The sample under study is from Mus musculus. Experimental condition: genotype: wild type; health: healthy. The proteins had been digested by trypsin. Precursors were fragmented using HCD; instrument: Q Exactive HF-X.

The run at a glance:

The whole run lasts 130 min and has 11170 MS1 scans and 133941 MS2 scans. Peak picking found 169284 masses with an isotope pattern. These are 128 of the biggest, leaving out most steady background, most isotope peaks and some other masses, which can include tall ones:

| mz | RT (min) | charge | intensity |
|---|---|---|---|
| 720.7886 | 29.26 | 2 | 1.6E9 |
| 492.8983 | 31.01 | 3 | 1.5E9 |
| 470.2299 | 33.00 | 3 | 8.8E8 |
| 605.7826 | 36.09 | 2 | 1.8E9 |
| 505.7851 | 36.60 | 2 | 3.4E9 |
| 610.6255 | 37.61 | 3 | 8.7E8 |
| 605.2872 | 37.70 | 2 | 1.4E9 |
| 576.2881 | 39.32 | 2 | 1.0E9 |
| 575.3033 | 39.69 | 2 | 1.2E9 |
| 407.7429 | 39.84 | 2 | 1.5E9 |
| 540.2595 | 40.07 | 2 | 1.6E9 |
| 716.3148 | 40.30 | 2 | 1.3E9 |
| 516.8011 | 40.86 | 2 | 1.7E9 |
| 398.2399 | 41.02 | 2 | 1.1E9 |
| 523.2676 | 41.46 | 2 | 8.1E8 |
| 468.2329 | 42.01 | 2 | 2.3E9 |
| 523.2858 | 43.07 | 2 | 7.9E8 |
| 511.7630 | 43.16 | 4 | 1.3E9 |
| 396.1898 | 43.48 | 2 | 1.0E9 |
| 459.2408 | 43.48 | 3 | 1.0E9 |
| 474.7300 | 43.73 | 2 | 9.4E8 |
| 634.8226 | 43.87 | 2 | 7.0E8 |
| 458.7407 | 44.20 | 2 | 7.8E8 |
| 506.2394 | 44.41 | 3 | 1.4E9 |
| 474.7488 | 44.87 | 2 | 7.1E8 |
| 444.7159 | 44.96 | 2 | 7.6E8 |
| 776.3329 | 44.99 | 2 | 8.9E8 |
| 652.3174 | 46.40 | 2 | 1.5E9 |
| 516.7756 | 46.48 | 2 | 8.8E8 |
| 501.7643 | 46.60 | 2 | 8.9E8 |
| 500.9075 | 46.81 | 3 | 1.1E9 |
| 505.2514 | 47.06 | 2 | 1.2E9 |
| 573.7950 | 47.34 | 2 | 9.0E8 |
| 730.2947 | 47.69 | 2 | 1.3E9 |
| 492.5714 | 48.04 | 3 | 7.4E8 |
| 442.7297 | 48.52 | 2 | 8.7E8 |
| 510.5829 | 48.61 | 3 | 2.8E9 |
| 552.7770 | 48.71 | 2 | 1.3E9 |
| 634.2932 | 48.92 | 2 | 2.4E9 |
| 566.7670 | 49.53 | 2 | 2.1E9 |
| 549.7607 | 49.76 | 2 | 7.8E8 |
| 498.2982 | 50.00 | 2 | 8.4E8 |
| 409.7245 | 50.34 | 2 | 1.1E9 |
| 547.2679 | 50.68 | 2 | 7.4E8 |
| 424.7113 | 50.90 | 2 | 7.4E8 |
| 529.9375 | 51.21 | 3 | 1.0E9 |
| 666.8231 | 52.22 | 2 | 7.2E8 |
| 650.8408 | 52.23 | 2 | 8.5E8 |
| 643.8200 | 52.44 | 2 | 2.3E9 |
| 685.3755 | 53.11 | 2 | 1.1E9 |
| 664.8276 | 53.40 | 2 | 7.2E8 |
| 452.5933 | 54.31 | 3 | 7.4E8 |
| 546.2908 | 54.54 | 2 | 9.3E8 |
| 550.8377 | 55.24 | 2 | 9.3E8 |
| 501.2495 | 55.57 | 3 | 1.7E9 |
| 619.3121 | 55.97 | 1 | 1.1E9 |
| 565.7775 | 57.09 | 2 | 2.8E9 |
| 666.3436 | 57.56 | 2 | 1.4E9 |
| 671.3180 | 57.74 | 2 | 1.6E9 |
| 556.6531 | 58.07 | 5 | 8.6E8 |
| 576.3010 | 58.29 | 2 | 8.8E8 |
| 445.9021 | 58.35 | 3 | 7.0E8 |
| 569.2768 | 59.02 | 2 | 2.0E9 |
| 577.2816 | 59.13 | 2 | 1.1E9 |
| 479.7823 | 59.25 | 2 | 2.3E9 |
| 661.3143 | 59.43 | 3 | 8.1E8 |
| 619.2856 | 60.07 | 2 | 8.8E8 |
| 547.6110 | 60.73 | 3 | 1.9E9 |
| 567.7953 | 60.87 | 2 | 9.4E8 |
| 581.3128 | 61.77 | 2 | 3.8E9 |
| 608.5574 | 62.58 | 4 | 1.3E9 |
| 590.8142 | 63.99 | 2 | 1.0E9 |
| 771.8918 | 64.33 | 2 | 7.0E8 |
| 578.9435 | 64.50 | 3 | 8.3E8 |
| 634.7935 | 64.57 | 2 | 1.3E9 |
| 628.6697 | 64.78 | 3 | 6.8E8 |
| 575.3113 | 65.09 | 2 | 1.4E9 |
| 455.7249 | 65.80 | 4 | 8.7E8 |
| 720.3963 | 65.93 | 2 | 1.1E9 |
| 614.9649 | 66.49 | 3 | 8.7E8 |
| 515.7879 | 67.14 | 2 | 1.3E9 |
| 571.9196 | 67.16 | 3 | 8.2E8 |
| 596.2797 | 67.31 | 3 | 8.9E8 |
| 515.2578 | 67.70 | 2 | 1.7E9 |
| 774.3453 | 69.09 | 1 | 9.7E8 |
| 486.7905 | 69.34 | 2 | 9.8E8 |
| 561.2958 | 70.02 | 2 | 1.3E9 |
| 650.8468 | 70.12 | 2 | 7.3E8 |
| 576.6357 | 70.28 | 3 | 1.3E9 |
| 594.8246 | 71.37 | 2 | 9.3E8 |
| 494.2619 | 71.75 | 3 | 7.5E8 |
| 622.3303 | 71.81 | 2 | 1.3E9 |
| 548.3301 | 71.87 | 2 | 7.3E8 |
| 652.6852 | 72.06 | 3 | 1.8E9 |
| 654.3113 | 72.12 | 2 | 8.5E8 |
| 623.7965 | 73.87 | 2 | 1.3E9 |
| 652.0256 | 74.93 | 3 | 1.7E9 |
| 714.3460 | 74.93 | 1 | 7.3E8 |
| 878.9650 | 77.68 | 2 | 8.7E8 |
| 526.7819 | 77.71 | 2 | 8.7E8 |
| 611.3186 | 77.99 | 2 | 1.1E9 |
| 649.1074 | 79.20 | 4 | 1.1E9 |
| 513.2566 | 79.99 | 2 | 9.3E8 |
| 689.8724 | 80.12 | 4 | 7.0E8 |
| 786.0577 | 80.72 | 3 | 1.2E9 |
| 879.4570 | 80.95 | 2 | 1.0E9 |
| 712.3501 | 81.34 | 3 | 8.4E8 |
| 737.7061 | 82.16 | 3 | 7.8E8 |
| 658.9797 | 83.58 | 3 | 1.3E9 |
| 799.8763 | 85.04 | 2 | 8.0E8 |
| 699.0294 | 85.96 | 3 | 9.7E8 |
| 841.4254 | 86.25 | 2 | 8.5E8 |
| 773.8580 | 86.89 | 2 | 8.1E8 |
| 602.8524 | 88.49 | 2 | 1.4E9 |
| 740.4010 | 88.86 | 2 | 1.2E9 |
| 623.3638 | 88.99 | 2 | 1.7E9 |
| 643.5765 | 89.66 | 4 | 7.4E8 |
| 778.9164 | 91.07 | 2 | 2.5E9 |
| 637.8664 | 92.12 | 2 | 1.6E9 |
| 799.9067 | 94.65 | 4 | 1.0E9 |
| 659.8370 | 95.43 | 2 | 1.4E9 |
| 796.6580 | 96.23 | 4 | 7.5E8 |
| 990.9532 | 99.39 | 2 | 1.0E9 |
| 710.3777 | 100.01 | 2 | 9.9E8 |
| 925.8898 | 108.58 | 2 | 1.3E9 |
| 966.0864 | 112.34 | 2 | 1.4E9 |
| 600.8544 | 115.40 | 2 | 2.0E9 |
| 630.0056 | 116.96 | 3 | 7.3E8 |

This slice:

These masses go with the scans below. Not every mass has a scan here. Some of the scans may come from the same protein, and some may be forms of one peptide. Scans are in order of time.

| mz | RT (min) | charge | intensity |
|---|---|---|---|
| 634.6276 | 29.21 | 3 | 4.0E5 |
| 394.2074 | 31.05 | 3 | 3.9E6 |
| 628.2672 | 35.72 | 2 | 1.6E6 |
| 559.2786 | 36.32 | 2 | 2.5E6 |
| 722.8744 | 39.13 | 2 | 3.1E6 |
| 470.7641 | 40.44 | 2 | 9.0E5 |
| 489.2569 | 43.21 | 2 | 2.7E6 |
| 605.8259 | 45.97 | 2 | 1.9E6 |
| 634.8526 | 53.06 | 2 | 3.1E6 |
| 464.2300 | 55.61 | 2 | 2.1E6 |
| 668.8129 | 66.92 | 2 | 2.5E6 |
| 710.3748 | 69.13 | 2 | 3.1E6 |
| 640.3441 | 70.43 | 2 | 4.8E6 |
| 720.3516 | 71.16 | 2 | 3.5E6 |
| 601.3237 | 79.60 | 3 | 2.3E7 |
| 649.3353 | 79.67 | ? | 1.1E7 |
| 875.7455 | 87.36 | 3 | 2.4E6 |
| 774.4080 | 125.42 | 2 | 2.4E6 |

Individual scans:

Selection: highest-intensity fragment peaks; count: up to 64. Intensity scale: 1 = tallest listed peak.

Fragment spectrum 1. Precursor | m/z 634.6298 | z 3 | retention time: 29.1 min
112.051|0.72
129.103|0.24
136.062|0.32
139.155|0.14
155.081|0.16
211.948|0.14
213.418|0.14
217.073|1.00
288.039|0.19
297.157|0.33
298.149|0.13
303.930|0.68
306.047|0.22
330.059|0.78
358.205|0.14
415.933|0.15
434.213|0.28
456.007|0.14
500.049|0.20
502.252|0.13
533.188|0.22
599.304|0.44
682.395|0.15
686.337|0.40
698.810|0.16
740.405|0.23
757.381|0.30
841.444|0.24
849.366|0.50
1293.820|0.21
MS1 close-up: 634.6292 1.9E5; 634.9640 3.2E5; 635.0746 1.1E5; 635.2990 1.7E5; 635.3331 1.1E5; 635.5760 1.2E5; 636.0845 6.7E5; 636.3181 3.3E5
Proposed sequence: KSSQDSDTPAQASPPEEK 90%
From: Rho GTPase-activating protein 27 (Arhgap27, A2AB59)
Assignments:
849.366  b8
599.304  y5
686.337  y6
297.157  PAQ internal
757.381  y7
434.213  y8-H2O++
129.103  y1-H2O
502.252  y4

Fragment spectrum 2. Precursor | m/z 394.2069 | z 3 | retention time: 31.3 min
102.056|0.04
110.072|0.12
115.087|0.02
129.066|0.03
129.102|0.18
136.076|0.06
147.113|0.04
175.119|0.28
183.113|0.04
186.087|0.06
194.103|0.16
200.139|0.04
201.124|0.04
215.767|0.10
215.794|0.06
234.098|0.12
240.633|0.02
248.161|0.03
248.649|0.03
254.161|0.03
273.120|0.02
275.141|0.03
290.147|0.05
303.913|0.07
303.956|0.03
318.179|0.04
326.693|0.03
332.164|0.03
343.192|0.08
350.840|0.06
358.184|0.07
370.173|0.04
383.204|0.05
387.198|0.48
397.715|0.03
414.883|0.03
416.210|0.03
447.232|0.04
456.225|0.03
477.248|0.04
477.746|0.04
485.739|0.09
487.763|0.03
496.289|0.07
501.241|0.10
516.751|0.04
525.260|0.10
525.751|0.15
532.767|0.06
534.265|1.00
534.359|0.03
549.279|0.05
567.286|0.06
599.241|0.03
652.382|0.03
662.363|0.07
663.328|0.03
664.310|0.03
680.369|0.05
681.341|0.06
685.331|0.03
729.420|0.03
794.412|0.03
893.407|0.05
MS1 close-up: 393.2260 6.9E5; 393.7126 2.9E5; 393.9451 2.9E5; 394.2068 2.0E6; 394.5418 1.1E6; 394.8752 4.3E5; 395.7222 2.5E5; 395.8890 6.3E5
Proposed sequence: LPREPSNPDR 99%
From: Eukaryotic translation initiation factor 4B (Eif4b, Q8BGD9)
Assignments:
534.265  y9++
387.198  y3
175.119  y1
194.103  y3++
525.751  y9-NH3++
525.260  y9-H2O++
501.241  y4
485.739  y8++
662.363  b6-H2O
496.289  b4
567.286  PREPS internal
290.147  y2
680.369  b6
383.204  PRE internal
102.056  imm. E
370.173  y3-NH3
794.412  b7
254.161  PR internal
397.715  b7++
685.331  y6
248.649  b4++
652.382  a6
273.120  y2-NH3

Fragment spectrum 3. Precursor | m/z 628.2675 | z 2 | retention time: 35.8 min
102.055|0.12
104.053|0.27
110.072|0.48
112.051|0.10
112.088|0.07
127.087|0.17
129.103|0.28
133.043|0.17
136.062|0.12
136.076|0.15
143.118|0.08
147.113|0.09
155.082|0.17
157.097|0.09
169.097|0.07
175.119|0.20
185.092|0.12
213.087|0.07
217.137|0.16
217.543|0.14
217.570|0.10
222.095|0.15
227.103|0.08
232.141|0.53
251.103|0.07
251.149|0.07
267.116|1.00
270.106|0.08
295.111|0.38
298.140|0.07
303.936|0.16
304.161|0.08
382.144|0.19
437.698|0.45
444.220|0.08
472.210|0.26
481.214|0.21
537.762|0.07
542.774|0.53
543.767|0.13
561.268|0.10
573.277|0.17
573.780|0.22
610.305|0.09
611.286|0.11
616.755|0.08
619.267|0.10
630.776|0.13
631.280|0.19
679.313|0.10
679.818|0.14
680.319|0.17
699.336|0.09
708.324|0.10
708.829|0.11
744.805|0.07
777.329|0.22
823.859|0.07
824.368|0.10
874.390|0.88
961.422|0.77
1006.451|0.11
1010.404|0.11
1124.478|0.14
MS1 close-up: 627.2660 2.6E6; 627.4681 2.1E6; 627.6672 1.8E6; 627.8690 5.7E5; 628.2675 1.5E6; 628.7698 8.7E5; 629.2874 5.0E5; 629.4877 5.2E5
Proposed sequence: MYSPSEQEER 99%
From: A-kinase anchor protein 9 (Akap9, Q70FJ1)
Assignments:
267.116  a2
874.390  y7
961.422  y8
437.698  y7++
295.111  b2
104.053  imm. M
472.210  y8-H2O++
777.329  y6
481.214  y8++
175.119  y1
382.144  b3
136.076  imm. Y
1124.478  y9
185.092  SP internal
102.055  imm. E
619.267  prec-H2O++
561.268  y4
157.097  SP-CO internal
304.161  y2
112.088  imm. R-NH3
251.103  YS internal

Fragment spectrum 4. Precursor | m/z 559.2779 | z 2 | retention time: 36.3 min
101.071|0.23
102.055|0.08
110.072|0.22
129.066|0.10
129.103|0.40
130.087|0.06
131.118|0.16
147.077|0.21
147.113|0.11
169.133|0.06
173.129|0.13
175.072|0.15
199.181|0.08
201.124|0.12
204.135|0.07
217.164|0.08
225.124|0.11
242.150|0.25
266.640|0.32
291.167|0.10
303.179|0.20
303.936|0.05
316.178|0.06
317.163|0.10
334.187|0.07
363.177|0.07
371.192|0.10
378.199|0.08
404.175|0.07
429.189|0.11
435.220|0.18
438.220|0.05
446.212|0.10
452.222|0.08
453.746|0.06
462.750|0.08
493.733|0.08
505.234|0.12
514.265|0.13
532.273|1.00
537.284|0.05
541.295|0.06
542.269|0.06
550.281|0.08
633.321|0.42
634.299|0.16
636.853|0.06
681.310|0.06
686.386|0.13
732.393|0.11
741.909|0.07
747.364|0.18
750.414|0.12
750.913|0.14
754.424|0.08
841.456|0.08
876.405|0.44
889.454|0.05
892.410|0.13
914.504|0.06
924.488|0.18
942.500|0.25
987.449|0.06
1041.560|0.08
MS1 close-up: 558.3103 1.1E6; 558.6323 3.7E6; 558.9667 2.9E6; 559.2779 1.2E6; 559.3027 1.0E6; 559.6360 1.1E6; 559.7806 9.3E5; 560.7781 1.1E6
Proposed sequence: LQELESDQR 99%
From: A-kinase anchor protein 9 (Akap9, Q70FJ1)
Assignments:
876.405  y7
242.150  b2
101.071  imm. Q
303.179  y2
747.364  y6
505.234  y4
225.124  b2-NH3
371.192  b3
493.733  y8-H2O++
102.055  imm. E
Probably co-isolated: SSQVRPVSTVTPGSSGK [z=3] - y1 147.113, b2 175.072, y2 204.135, y3 291.167, y4 378.199, y5 435.220, y6 532.273, y7 633.321, y8 732.393, b7 754.424, b8 841.456, b9 942.500

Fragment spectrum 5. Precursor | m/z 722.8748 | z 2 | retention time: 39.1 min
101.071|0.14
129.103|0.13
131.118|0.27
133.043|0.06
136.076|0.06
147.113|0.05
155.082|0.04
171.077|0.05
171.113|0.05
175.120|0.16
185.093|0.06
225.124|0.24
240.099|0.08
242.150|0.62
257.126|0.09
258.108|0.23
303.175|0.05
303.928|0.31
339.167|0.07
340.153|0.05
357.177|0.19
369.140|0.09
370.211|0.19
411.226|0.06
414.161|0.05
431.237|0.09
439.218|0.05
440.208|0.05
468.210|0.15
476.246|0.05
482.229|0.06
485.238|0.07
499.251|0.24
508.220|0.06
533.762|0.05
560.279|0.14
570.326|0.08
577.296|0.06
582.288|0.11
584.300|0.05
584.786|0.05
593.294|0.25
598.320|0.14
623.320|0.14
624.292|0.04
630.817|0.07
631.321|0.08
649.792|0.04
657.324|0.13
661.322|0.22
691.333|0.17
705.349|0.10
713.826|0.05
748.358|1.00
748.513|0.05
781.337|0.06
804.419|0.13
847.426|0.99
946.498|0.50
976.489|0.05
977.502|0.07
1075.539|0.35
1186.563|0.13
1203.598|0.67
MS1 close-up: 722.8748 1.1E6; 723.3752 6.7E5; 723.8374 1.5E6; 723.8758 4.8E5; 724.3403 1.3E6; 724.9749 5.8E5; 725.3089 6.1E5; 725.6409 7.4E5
Proposed sequence: LQQEVVSTEQQR 99%
From: A-kinase anchor protein 9 (Akap9, Q70FJ1)
Assignments:
748.358  y6
847.426  y7
1203.598  y10
242.150  b2
946.498  y8
1075.539  y9
593.294  y10-H2O++
499.251  b4
225.124  b2-NH3
258.108  QE internal
661.322  y5
370.211  b3
357.177  QEV internal
175.120  y1
101.071  imm. Q
598.320  b5
560.279  y4
657.324  y11-H2O++
1186.563  y10-NH3
257.126  QQ internal
431.237  y3
570.326  a5
240.099  QE-H2O internal
339.167  QEV-H2O internal
485.238  QQEV internal
482.229  b4-NH3
303.175  y2

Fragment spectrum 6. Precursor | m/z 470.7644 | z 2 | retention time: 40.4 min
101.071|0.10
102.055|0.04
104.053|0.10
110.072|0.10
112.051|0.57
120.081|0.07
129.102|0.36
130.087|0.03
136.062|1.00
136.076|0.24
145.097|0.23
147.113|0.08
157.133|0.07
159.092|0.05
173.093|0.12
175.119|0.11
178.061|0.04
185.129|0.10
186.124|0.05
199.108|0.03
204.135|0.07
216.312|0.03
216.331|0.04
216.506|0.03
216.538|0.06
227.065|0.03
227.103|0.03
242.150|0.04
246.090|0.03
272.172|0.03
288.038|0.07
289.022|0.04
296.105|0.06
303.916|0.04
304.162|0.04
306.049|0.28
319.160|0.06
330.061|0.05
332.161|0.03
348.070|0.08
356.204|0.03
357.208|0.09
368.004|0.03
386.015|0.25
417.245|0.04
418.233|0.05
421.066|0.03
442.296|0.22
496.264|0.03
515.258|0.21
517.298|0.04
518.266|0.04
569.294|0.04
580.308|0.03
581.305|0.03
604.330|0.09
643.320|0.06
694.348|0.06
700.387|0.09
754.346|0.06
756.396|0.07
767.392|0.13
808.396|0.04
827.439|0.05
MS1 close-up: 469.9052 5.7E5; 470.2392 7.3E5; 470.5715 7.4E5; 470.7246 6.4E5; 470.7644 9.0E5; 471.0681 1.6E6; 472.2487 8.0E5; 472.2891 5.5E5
Proposed sequence: IAIQPNER 90%
From: Rho GTPase-activating protein 27 (Arhgap27, A2AB59)
Assignments:
515.258  y4
175.119  y1
185.129  b2
101.071  imm. Q
157.133  a2
756.396  y6
643.320  y5
827.439  y7
102.055  imm. E
304.162  y2

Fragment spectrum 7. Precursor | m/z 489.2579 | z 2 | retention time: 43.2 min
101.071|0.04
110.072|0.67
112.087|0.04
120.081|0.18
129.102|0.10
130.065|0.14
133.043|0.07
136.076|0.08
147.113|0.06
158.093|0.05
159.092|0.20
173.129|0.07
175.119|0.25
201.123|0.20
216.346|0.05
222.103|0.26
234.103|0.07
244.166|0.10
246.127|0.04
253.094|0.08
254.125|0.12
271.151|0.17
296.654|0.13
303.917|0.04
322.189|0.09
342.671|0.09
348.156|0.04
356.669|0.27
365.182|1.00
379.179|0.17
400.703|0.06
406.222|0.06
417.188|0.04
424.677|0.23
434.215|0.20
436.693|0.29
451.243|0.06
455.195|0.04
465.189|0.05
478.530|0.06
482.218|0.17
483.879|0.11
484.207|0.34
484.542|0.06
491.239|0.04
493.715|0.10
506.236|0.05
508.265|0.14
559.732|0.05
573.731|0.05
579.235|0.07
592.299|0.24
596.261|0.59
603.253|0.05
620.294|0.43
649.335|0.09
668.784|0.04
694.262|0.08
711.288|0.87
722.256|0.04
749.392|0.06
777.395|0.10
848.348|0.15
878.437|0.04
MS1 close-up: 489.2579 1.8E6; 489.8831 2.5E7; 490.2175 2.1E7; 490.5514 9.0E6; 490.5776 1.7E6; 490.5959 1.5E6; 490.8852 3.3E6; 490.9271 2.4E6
Proposed sequence: VTQTELMR 90%
From: A-kinase anchor protein 9 (Akap9, Q70FJ1)
Assignments:
175.119  y1
201.123  b2
777.395  y6
649.335  y5
173.129  a2
158.093  y1-NH3
878.437  y7
101.071  imm. Q
112.087  imm. R-NH3
Probably co-isolated: NRYWHDNC(cam)FR [z=3] - b2 271.151, y2 322.189, b3 434.215, y3 482.218, y4 596.261, b4 620.294, y5 711.288, y6 848.348

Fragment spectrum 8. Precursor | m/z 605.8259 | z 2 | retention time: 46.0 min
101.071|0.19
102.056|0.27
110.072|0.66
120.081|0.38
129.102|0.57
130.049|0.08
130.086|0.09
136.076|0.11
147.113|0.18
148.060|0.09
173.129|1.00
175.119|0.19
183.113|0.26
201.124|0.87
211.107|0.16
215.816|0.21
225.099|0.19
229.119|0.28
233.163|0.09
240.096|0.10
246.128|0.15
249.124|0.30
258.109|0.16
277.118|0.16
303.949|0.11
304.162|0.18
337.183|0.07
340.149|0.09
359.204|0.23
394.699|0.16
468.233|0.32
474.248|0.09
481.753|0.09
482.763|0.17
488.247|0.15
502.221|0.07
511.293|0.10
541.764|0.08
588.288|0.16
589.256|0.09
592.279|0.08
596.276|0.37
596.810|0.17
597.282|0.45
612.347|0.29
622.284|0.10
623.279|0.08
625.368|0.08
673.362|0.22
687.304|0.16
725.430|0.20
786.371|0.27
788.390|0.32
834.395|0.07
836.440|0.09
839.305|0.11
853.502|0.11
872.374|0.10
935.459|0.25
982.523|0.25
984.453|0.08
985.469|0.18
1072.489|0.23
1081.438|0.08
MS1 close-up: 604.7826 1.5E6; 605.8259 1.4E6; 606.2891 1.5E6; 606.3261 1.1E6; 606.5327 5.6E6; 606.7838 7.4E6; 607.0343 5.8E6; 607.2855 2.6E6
Proposed sequence: EVEQLTNHLK 99%
From: A-kinase anchor protein 9 (Akap9, Q70FJ1)
Assignments:
201.124  a2
110.072  imm. H
129.102  y1-H2O
612.347  y5
229.119  b2
102.056  a1
982.523  y8
725.430  y6
101.071  imm. Q
147.113  y1
482.763  y8-H2O++
211.107  b2-H2O
511.293  y4
340.149  b3-H2O
130.086  y1-NH3

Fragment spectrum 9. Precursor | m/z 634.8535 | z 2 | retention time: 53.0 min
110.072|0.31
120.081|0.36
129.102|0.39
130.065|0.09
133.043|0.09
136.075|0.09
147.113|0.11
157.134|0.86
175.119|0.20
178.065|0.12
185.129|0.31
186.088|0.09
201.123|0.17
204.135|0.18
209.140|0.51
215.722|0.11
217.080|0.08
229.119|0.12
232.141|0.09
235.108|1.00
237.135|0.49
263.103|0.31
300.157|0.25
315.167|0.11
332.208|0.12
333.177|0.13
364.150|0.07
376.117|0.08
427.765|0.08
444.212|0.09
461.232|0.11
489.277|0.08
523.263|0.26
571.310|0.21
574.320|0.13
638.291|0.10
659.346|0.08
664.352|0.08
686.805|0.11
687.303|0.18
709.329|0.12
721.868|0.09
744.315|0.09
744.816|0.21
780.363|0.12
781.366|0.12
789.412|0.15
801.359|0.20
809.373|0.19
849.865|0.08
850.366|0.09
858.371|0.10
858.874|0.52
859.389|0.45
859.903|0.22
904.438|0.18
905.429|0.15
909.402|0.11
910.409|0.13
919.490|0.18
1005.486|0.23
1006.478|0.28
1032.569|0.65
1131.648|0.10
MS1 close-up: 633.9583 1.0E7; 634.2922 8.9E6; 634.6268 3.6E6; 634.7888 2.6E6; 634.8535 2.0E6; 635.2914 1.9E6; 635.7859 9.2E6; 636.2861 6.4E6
Proposed sequence: HVLTLTDQVSR 99%
From: Integrin beta-3 (Itgb3, O54890)
Assignments:
1032.569  y9
209.140  a2
237.135  b2
110.072  imm. H
175.119  y1
919.490  y8
332.208  b3-H2O
315.167  QVS internal
1131.648  y10
444.212  TDQV internal
489.277  y4
Probably co-isolated: ALDLDSSC(cam)KEAADGYQR [z=3] - b2 185.129, b3 300.157, y4 523.263, y5 638.291, y6 709.329, y7 780.363, y8 909.402

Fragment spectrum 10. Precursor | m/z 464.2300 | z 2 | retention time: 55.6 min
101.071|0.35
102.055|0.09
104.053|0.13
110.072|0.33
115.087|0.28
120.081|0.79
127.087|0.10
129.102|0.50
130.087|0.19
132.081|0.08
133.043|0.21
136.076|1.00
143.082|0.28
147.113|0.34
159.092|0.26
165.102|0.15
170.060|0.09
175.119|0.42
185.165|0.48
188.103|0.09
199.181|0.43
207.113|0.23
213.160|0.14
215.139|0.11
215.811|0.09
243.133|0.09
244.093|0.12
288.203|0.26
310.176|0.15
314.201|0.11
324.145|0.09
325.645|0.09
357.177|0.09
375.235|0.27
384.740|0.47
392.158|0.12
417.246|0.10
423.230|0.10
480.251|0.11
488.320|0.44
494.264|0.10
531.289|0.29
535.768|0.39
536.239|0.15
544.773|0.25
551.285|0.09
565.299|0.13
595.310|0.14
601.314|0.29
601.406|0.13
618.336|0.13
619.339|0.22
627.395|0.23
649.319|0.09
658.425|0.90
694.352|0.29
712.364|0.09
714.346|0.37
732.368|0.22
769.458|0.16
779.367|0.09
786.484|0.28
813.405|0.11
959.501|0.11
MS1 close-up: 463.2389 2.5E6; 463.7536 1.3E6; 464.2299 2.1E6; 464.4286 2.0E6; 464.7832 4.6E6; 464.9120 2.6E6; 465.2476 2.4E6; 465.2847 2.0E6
Proposed sequence: NTFAFAEK 90%
From: A-kinase anchor protein 9 (Akap9, Q70FJ1)
Assignments:
120.081  imm. F
129.102  y1-H2O
147.113  y1
694.352  y6-H2O
130.087  y1-NH3
565.299  y5
813.405  y7
494.264  y4
712.364  y6
102.055  imm. E
188.103  a2

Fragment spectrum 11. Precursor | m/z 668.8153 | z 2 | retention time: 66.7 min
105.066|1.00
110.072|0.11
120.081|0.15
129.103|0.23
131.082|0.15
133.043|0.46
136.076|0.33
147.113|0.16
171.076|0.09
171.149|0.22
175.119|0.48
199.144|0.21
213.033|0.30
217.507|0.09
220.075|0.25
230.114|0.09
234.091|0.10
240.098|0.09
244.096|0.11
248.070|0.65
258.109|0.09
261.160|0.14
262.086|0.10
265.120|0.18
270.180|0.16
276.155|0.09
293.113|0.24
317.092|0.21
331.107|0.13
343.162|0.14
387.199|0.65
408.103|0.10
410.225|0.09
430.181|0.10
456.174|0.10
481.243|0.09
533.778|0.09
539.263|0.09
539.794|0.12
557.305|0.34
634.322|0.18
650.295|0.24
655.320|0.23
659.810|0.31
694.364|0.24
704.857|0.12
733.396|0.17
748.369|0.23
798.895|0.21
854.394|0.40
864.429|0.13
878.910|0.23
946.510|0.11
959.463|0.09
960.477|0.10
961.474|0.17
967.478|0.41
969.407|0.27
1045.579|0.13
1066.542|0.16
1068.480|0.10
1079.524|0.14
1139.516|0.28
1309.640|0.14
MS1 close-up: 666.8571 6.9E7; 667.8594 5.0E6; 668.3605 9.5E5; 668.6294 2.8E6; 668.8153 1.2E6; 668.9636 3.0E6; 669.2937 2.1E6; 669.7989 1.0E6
Proposed sequence: QETNMVNLMEK 90%
From: A-kinase anchor protein 9 (Akap9, Q70FJ1)
Assignments:
659.810  prec-H2O++
129.103  y1-H2O
634.322  y5
733.396  y6
147.113  y1
1079.524  y9
864.429  y7
456.174  b4-NH3
230.114  a2
258.109  b2
240.098  b2-H2O
276.155  y2
Probably co-isolated: SC(cam)C(cam)TSVNEVIC(cam)HGIPDR [z=3] - y1 175.119, b2 248.070, y3 387.199, b3 408.103, y5 557.305, y6 694.364, y7 854.394, y8 967.478, y9 1066.542, y11 1309.640

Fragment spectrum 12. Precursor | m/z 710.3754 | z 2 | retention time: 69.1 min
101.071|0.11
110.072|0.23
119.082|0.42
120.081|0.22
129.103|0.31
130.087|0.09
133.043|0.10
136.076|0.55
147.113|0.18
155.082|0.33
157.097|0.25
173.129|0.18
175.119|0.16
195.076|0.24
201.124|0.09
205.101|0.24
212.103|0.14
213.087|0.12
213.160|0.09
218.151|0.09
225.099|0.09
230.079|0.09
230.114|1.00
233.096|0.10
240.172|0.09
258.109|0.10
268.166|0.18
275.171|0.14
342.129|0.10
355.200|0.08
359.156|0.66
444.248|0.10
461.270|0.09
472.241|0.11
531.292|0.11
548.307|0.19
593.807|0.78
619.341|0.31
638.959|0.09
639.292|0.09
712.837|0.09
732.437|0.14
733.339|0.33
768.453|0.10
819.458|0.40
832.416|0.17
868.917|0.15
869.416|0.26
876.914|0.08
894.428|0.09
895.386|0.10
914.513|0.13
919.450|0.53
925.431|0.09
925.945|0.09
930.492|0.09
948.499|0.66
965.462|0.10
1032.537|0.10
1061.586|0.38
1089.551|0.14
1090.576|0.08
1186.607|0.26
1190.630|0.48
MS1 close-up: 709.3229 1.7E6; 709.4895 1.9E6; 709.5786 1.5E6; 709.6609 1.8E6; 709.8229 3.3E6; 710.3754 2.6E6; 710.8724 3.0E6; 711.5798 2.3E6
Proposed sequence: TQEIESLASSVGAK 90%
From: A-kinase anchor protein 9 (Akap9, Q70FJ1)
Assignments:
230.114  b2
948.499  y10
359.156  b3
1190.630  y12
819.458  y9
1061.586  y11
129.103  y1-H2O
619.341  y7
157.097  VG internal
548.307  y6
147.113  y1
212.103  b2-H2O
275.171  y3
732.437  y8
213.087  b2-NH3
472.241  b4
101.071  imm. Q
531.292  y11++
342.129  b3-NH3
444.248  y5-NH3
258.109  QE internal
930.492  y10-H2O
130.087  y1-NH3
461.270  y5
201.124  y2-NH3
218.151  y2

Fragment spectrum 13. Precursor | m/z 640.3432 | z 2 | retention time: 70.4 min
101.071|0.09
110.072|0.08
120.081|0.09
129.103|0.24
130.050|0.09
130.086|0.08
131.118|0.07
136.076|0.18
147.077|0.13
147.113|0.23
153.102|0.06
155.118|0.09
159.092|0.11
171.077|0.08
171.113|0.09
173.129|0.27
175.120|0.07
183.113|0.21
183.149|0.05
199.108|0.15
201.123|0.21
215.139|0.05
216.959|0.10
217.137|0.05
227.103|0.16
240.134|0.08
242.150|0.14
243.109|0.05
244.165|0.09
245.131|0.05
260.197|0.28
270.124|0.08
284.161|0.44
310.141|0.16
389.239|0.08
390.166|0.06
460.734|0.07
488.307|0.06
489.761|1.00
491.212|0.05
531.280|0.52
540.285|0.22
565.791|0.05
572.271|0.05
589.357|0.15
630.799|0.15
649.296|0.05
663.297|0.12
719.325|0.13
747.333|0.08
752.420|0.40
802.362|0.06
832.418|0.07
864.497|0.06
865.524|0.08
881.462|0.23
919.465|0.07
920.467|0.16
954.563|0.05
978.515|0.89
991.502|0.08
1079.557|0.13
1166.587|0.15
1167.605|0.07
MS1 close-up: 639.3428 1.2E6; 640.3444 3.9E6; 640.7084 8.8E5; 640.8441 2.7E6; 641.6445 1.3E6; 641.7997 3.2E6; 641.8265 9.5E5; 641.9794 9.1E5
Proposed sequence: LSTPEYTVELK 99%
From: Rho GTPase-activating protein 27 (Arhgap27, A2AB59)
Assignments:
489.761  y8++
978.515  y8
531.280  y9-H2O++
284.161  b3-H2O
752.420  y6
260.197  y2
173.129  a2
129.103  y1-H2O
147.113  y1
881.462  y7
540.285  y9++
201.123  b2
183.113  b2-H2O
136.076  imm. Y
227.103  PE internal
589.357  y5
1166.587  y10
199.108  TP internal
1079.557  y9
719.325  PEYTVE internal
171.113  TP-CO internal
130.086  y1-NH3
389.239  y3
488.307  y4
390.166  PEY internal
491.212  TPEY internal

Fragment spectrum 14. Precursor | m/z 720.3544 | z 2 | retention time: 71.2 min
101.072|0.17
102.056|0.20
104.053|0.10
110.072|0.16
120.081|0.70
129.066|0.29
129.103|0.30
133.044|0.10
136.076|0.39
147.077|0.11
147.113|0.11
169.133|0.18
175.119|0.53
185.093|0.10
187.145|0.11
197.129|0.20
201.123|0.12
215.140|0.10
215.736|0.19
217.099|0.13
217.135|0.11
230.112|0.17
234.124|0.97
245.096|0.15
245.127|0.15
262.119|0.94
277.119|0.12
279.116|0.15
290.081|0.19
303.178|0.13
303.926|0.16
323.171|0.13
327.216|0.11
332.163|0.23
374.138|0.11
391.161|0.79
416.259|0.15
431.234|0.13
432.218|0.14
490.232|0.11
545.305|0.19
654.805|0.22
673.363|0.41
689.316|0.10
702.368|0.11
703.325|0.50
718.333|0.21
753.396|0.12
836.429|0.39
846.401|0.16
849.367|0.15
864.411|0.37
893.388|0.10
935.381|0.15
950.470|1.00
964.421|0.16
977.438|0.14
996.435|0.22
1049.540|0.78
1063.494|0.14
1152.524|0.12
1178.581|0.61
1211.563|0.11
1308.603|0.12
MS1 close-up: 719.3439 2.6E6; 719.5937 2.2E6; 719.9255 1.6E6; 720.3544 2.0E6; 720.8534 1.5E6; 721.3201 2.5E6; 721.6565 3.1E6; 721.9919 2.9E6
Proposed sequence: NFEVNYQELQR 90%
From: A-kinase anchor protein 9 (Akap9, Q70FJ1)
Assignments:
950.470  y7
234.124  a2
262.119  b2
391.161  b3
1049.540  y8
120.081  imm. F
1178.581  y9
175.119  y1
673.363  y5
836.429  y6
136.076  imm. Y
102.056  imm. E
545.305  y4
101.072  imm. Q
416.259  y3
303.178  y2
277.119  FE internal
374.138  b3-NH3
490.232  b4

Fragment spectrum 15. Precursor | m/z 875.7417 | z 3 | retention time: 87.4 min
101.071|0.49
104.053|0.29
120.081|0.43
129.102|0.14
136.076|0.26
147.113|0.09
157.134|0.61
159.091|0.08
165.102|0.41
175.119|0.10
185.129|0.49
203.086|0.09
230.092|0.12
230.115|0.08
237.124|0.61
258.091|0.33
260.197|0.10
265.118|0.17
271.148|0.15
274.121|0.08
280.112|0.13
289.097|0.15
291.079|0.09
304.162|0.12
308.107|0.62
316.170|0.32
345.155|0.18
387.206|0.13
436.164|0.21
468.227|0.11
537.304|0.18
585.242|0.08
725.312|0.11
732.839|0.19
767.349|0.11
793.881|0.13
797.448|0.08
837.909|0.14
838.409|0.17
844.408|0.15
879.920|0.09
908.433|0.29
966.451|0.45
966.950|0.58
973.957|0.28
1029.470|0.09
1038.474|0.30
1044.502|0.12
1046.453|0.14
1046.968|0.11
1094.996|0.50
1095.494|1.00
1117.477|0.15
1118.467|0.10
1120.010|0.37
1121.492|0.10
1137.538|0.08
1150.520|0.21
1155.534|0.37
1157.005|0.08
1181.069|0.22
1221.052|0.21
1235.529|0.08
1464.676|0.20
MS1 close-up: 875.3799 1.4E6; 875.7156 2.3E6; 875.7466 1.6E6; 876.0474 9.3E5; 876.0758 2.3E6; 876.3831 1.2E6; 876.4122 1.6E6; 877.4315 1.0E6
Proposed sequence: TYSWDNAQVILVGNKC(cam)DLEDER 90%
From: Ras-related protein Rab-3D (Rab3d, P35276)
Assignments:
237.124  a2
101.071  imm. Q
973.957  b17-H2O++
136.076  imm. Y
1181.069  y20++
265.118  b2
1046.453  y8-H2O
1044.502  y18++
304.162  y2
175.119  y1
159.091  imm. W
1235.529  y10
1137.538  y19++
Probably co-isolated: FC(cam)QPC(cam)PC(cam)PLPHLANFAESC(cam)YR [z=3] - b2 308.107, b3 436.164, y4 585.242, y9 1117.477, y12 1464.676

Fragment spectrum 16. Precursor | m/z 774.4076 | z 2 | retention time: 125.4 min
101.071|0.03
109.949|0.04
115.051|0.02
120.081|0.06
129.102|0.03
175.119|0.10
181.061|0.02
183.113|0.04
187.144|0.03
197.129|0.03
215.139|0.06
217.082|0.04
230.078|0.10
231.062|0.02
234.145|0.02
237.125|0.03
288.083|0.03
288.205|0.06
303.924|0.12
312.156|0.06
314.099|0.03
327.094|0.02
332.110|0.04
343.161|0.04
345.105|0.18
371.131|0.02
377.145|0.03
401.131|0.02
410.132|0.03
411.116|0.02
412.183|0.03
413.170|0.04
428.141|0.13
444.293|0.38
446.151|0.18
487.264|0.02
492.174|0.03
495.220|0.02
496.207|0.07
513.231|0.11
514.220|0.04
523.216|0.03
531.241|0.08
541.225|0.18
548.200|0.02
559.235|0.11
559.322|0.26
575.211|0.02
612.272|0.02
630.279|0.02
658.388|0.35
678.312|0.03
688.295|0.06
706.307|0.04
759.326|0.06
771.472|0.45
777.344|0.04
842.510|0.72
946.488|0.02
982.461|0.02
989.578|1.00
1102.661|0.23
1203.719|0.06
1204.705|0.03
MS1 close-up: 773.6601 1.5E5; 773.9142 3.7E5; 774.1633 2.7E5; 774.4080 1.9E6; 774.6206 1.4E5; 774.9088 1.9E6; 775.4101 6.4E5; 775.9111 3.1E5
Proposed sequence: DDNTLVC(cam)LKWKR 90%
From: Cilia- and flagella-associated protein 43 (Cfap43, E9Q7R9)
Assignments:
989.578  y7
1102.661  y8
541.225  b5-H2O
446.151  b4
345.105  b3
428.141  b4-H2O
559.235  b5
175.119  y1
531.241  a5
1203.719  y9
327.094  b3-H2O
231.062  b2

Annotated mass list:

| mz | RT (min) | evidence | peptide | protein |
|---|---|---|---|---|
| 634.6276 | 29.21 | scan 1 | KSSQDSDTPAQASPPEEK | Arhgap27 |
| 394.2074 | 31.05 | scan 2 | LPREPSNPDR | Eif4b |
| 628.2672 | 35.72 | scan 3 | MYSPSEQEER | Akap9 |
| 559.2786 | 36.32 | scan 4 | LQELESDQR | Akap9 |
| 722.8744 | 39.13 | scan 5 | LQQEVVSTEQQR | Akap9 |
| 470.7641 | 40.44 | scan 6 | IAIQPNER | Arhgap27 |
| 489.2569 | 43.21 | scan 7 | VTQTELMR | Akap9 |
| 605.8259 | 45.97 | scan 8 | EVEQLTNHLK | Akap9 |
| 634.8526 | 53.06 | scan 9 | HVLTLTDQVSR | Itgb3 |
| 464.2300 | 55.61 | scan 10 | NTFAFAEK | Akap9 |
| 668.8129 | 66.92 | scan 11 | QETNMVNLMEK | Akap9 |
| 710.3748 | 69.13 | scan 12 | TQEIESLASSVGAK | Akap9 |
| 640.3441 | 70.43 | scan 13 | LSTPEYTVELK | Arhgap27 |
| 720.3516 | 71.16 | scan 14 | NFEVNYQELQR | Akap9 |
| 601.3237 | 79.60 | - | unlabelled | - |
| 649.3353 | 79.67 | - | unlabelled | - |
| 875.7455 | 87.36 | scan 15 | TYSWDNAQVILVGNKC(cam)DLEDER | Rab3d |
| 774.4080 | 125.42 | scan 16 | DDNTLVC(cam)LKWKR | Cfap43 |

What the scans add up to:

- Scans 1, 6 and 13: 3 peptides of Rho GTPase-activating protein 27 (Arhgap27, A2AB59). These scans cover residues 27-34, 457-474 and 533-543 of its 869 residues.
- Scans 3, 4, 5, 7, 8, 10, 11, 12 and 14: 9 peptides of A-kinase anchor protein 9 (Akap9, Q70FJ1). These scans cover residues 772-781, 827-845, 1386-1396, 1833-1840, 1919-1927, 2070-2079, 2319-2330 and 2454-2467 of its 3797 residues.